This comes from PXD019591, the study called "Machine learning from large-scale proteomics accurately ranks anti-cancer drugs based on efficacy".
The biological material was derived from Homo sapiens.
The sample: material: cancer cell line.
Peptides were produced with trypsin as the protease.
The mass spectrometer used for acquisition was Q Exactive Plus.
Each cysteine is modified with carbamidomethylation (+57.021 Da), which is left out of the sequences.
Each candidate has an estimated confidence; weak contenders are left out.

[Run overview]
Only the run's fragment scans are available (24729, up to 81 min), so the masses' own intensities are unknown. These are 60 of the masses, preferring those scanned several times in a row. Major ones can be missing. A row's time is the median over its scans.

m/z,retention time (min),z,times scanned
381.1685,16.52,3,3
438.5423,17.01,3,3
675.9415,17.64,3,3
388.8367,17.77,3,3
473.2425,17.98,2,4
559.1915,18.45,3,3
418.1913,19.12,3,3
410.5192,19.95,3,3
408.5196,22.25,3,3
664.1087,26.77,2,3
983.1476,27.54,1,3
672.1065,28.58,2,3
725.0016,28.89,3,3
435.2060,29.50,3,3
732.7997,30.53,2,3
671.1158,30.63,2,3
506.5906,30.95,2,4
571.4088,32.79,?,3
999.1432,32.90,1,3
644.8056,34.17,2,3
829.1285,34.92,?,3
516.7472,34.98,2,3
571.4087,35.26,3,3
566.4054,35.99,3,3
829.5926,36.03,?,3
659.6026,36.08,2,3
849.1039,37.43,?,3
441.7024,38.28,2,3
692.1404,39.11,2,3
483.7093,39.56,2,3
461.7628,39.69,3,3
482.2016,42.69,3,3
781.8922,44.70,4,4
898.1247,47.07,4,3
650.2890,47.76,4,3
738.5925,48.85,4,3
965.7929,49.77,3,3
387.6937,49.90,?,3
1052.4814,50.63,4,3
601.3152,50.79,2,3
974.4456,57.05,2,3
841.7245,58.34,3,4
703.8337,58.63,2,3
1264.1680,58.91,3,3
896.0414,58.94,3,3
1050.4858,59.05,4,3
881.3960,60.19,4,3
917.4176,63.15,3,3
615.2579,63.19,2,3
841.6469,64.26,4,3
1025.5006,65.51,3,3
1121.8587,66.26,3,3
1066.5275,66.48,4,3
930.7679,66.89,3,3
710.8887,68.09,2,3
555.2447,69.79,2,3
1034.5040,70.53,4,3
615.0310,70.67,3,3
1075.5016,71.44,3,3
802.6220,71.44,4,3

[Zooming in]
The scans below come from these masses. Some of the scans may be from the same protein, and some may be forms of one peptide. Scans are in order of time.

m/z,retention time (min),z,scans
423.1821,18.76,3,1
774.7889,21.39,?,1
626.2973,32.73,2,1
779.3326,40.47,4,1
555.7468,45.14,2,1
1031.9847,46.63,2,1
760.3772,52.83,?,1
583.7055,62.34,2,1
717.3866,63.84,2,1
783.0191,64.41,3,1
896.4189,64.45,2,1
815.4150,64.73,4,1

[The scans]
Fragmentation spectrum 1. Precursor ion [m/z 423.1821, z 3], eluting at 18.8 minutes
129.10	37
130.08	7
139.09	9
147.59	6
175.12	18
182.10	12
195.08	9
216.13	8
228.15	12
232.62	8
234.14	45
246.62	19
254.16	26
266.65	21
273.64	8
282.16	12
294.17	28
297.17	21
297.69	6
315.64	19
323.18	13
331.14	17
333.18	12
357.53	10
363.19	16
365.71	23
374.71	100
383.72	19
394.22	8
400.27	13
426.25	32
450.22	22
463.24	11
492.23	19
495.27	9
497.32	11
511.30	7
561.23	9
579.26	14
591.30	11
Best match: RHS(ph)EVETDSK
How sure: confident, 99%
Peak identities: 234.14 (y2), 450.22 (y4), 579.26 (y5), 294.17 (b2), 147.59 (b2++), 129.10 (y1-H2O), 130.08 (y1-NH3), 216.13 (y2-H2O), 363.19 (b3-H3PO4), 182.10 (b3-H3PO4++), 492.23 (b4-H3PO4), 246.62 (b4-H3PO4++), 591.30 (b5-H3PO4)

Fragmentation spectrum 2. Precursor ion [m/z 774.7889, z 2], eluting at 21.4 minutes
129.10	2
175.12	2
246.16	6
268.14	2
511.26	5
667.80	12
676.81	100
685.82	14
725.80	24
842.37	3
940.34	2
Best match: (pyro)-QRKDS(ph)AS(ph)EEEAR
How sure: probable, 90%
Peak identities: 175.12 (y1), 246.16 (y2), 268.14 (b2), 511.26 (b4), 940.34 (y8-H3PO4), 725.80 (parent-H3PO4++)

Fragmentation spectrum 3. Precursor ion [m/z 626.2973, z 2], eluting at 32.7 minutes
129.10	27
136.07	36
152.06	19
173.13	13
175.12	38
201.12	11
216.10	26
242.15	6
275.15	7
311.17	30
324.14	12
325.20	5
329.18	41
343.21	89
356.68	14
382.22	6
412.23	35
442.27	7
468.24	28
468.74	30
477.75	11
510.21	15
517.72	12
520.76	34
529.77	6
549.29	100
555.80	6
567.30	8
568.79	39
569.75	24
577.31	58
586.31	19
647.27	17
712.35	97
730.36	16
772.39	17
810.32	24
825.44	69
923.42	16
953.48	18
Best match: SLQLAS(ph)WPNR
How sure: probable, 90%
Peak identities: 175.12 (y1), 810.32 (y6), 923.42 (y7), 201.12 (b2), 329.18 (b3), 442.27 (b4), 712.35 (y6-H3PO4), 356.68 (y6-H3PO4++), 825.44 (y7-H3PO4), 953.48 (y8-H3PO4), 517.72 (y8-NH3++), 311.17 (b3-H2O), 173.13 (a2), 577.31 (parent-H3PO4++), 242.15 (int(LQ))

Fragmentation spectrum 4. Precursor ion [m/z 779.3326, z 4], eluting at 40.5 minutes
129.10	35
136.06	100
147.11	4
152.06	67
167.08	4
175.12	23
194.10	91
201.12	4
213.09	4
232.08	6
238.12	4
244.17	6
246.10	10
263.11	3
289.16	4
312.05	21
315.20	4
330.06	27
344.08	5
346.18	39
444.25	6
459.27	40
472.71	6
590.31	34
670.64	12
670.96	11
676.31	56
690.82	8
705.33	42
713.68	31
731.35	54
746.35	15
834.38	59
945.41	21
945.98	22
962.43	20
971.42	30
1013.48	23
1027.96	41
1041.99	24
Best match: KLTDTS(ph)KDEENHEESESLQEDMLGNR
How sure: unlikely, 30%
Not ruled out: KLT(ph)DTSKDEENHEESESLQEDMLGNR (unlikely, 15%); KLTDT(ph)SKDEENHEESESLQEDMLGNR (unlikely, 15%); KLTDTSKDEENHEES(ph)ESLQEDMLGNR (unlikely, 15%)
The doubt is over which residue is modified.
Peak identities (best match): 175.12 (y1), 289.16 (y2), 346.18 (y3), 459.27 (y4), 590.31 (y5), 705.33 (y6), 834.38 (y7), 962.43 (y8), 945.41 (y8-NH3), 472.71 (y8-H2O++), 690.82 (b12-H3PO4++), 971.42 (b17-H3PO4++), 1027.96 (b18-H3PO4++)

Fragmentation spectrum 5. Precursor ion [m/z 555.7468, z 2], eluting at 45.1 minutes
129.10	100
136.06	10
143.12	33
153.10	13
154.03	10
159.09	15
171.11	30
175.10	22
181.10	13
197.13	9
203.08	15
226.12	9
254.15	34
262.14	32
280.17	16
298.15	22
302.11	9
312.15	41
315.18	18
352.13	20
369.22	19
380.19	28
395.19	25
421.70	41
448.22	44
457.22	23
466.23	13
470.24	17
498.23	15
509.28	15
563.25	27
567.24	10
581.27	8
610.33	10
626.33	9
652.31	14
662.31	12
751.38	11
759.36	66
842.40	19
Best match: VAT(ph)PVDWKD
How sure: confident, 99%
Peak identities: 262.14 (y2), 448.22 (y3), 563.25 (y4), 662.31 (y5), 759.36 (y6), 380.19 (y6++), 171.11 (b2), 352.13 (b3), 842.40 (y7-H3PO4), 421.70 (y7-H3PO4++), 457.22 (y8-H3PO4++), 153.10 (b2-H2O), 254.15 (b3-H3PO4), 751.38 (b7-H3PO4), 143.12 (a2), 197.13 (int(PV)), 302.11 (int(DW)), 312.15 (int(PVD)), 315.18 (int(WK)), 498.23 (int(PVDW)), 626.33 (int(PVDWK)), 159.09 (Imm-W)

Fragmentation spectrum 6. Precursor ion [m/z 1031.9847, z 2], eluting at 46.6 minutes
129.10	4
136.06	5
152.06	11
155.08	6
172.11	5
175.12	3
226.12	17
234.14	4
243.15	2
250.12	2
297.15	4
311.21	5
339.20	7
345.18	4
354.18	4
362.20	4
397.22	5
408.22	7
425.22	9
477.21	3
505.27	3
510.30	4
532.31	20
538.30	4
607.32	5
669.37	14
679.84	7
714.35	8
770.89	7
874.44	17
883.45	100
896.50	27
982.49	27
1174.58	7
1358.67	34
Best match: AGAPGALS(ph)PSYDGGLHGLQSK
How sure: confident, 99%
Peak identities: 234.14 (y2), 362.20 (y3), 532.31 (y5), 669.37 (y6), 896.50 (y9), 1174.58 (y11), 1358.67 (y13), 679.84 (y13++), 297.15 (b4), 354.18 (b5), 425.22 (b6), 538.30 (b7), 129.10 (y1-H2O), 345.18 (y3-NH3), 714.35 (y14-H3PO4++), 770.89 (y15-H3PO4++), 883.45 (y18-H3PO4++), 607.32 (b8-H3PO4), 172.11 (a3), 397.22 (a6), 510.30 (a7), 155.08 (int(PG)), 226.12 (int(GAP)), 339.20 (int(PGAL))

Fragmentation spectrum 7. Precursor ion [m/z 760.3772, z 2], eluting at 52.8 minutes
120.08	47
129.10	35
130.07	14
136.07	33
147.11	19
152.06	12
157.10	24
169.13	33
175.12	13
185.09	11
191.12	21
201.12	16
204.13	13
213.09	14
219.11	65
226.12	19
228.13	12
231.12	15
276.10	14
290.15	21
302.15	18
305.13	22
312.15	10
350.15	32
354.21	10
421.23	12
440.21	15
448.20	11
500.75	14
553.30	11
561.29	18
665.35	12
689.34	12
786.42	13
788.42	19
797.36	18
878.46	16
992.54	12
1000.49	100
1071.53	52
Best match: FAMVAPDVQIEDGK
How sure: confident, 99%
Peak identities: 147.11 (y1), 204.13 (y2), 448.20 (y4), 561.29 (y5), 689.34 (y6), 788.42 (y7), 1000.49 (y9), 500.75 (y9++), 1071.53 (y10), 219.11 (b2), 350.15 (b3), 129.10 (y1-H2O), 191.12 (a2), 185.09 (int(PD-CO)), 213.09 (int(PD)), 228.13 (int(VQ)), 231.12 (int(MV)), 302.15 (int(AMV)), 312.15 (int(PDV)), 440.21 (int(PDVQ)), 553.30 (int(PDVQI)), 120.08 (Imm-F)

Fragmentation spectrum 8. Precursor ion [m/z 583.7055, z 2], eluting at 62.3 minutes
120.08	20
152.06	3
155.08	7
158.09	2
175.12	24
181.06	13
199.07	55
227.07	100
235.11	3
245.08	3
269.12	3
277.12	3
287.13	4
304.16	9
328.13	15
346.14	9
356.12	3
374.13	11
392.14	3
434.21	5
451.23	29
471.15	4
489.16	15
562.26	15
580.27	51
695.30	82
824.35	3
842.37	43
Best match: (ac)-S(ph)DFDEFER
How sure: confident, 99%
Peak identities: 175.12 (y1), 304.16 (y2), 451.23 (y3), 580.27 (y4), 695.30 (y5), 842.37 (y6), 158.09 (y1-NH3), 287.13 (y2-NH3), 434.21 (y3-NH3), 562.26 (y4-H2O), 824.35 (y6-H2O), 227.07 (b2-H3PO4), 374.13 (b3-H3PO4), 489.16 (b4-H3PO4), 245.08 (int(DE)), 277.12 (int(EF)), 392.14 (int(FDE)), 120.08 (Imm-F)

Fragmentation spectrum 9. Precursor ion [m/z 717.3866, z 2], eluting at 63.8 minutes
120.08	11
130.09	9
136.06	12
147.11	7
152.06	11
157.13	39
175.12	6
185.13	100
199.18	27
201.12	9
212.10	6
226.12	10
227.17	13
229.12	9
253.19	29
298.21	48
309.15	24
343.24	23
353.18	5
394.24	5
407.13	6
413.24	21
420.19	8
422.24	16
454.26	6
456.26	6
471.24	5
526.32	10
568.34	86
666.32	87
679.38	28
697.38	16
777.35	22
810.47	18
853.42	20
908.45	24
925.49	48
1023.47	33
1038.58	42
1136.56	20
Best match: IAILDIEPQT(ph)LK
How sure: confident, 99%
Peak identities: 147.11 (y1), 666.32 (y5), 908.45 (y7), 1023.47 (y8), 1136.56 (y9), 185.13 (b2), 298.21 (b3), 526.32 (b5), 130.09 (y1-NH3), 343.24 (y3-H3PO4), 568.34 (y5-H3PO4), 697.38 (y6-H3PO4), 777.35 (y6-H2O), 810.47 (y7-H3PO4), 925.49 (y8-H3PO4), 1038.58 (y9-H3PO4), 157.13 (a2), 199.18 (int(IL-CO)), 201.12 (int(LD-CO)), 226.12 (int(PQ)), 227.17 (int(IL)), 229.12 (int(LD)), 407.13 (int(PQT(ph))), 413.24 (int(AILD)), 471.24 (int(LDIE))

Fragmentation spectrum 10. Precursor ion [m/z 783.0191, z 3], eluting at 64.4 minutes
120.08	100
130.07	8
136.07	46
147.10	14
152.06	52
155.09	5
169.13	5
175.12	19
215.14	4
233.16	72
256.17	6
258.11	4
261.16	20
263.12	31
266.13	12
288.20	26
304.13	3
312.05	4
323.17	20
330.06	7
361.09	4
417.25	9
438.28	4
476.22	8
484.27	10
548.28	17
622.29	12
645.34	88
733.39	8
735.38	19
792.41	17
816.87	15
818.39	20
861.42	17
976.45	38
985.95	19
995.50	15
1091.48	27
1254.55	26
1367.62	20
Best match: FLEQVHQLYDDS(ph)FPMEIR
How sure: confident, 99%
Peak identities: 175.12 (y1), 288.20 (y2), 417.25 (y3), 548.28 (y4), 645.34 (y5), 323.17 (y5++), 792.41 (y6), 261.16 (b2), 266.13 (y4-NH3++), 861.42 (y7-H3PO4), 976.45 (y8-H3PO4), 1091.48 (y9-H3PO4), 1254.55 (y10-H3PO4), 1367.62 (y11-H3PO4), 816.87 (y13-H3PO4++), 233.16 (a2), 258.11 (int(EQ)), 120.08 (Imm-F)

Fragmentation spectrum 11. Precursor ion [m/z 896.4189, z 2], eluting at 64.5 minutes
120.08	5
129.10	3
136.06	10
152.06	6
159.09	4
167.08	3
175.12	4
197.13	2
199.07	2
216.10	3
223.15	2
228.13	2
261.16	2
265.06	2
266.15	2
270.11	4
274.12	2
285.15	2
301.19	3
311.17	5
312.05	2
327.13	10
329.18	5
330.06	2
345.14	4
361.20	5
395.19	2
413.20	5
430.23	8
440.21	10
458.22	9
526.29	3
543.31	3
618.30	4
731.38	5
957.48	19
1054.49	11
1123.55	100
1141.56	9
Best match: ESAGLIPS(ph)PELQEWR
How sure: confident, 99%
Peak identities: 175.12 (y1), 361.20 (y2), 618.30 (y4), 731.38 (y5), 957.48 (y7), 345.14 (b4), 458.22 (b5), 1123.55 (y9-H3PO4), 199.07 (b2-H2O), 270.11 (b3-H2O), 327.13 (b4-H2O), 440.21 (b5-H2O), 430.23 (a5), 216.10 (int(SAG)), 265.06 (int(PS(ph))), 329.18 (int(SAGL))

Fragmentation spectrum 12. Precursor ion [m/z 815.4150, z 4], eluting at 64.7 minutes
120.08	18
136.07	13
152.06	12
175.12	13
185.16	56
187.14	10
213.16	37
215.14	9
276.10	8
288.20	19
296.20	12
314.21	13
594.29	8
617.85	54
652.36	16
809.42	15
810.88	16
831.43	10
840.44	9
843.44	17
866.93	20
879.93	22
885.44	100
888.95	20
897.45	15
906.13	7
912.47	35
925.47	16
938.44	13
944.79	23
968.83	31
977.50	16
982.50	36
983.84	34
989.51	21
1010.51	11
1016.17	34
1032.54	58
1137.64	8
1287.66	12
Best match: VLTLSERPLDFLDLERPPTT(ph)PQNEEIR
How sure: possible, 50%
Not ruled out: VLTLS(ph)ERPLDFLDLERPPTTPQNEEIR (unlikely, 25%); VLTLSERPLDFLDLERPPT(ph)TPQNEEIR (unlikely, 10%)
The doubt is over which residue is modified.
Peak identities (best match): 175.12 (y1), 288.20 (y2), 885.44 (y7), 944.79 (y23+++), 1016.17 (y25+++), 213.16 (b2), 314.21 (b3), 831.43 (y14-H3PO4++), 888.95 (y15-H3PO4++), 296.20 (b3-H2O), 185.16 (a2), 187.14 (int(LT-CO)), 215.14 (int(LT)), 120.08 (Imm-F)

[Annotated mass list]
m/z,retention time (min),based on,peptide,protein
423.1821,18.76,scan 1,RHS(ph)EVETDSK,LYAR
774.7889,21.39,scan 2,(pyro)-QRKDS(ph)AS(ph)EEEAR,LYAR
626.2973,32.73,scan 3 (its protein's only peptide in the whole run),SLQLAS(ph)WPNR,RNF26 (rests on one peptide)
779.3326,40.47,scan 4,KLTDTS(ph)KDEENHEESESLQEDMLGNR (only a guess),"CCAR1, if the peptide is right"
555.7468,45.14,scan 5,VAT(ph)PVDWKD,PRDX6
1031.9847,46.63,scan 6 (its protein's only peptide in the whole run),AGAPGALS(ph)PSYDGGLHGLQSK,TCF3 (rests on one peptide)
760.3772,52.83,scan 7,FAMVAPDVQIEDGK,UBA2
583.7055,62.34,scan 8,(ac)-S(ph)DFDEFER,U2AF2
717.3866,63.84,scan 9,IAILDIEPQT(ph)LK,MPP1
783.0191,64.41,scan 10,FLEQVHQLYDDS(ph)FPMEIR,STAT1
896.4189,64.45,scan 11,ESAGLIPS(ph)PELQEWR,MPP1
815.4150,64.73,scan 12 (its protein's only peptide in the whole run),VLTLSERPLDFLDLERPPTT(ph)PQNEEIR (site uncertain),MFF (or a close relative) (rests on one peptide)

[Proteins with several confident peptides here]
- Scans 1 and 2: 2 peptides of Cell growth-regulating nucleolar protein (LYAR, Q9NX58). These scans cover residues 254-265 and 274-283 of its 379 residues.
- Scans 9 and 11: 2 peptides of 55 kDa erythrocyte membrane protein (MPP1, Q00013). These scans cover residues 213-227 and 375-386 of its 466 residues.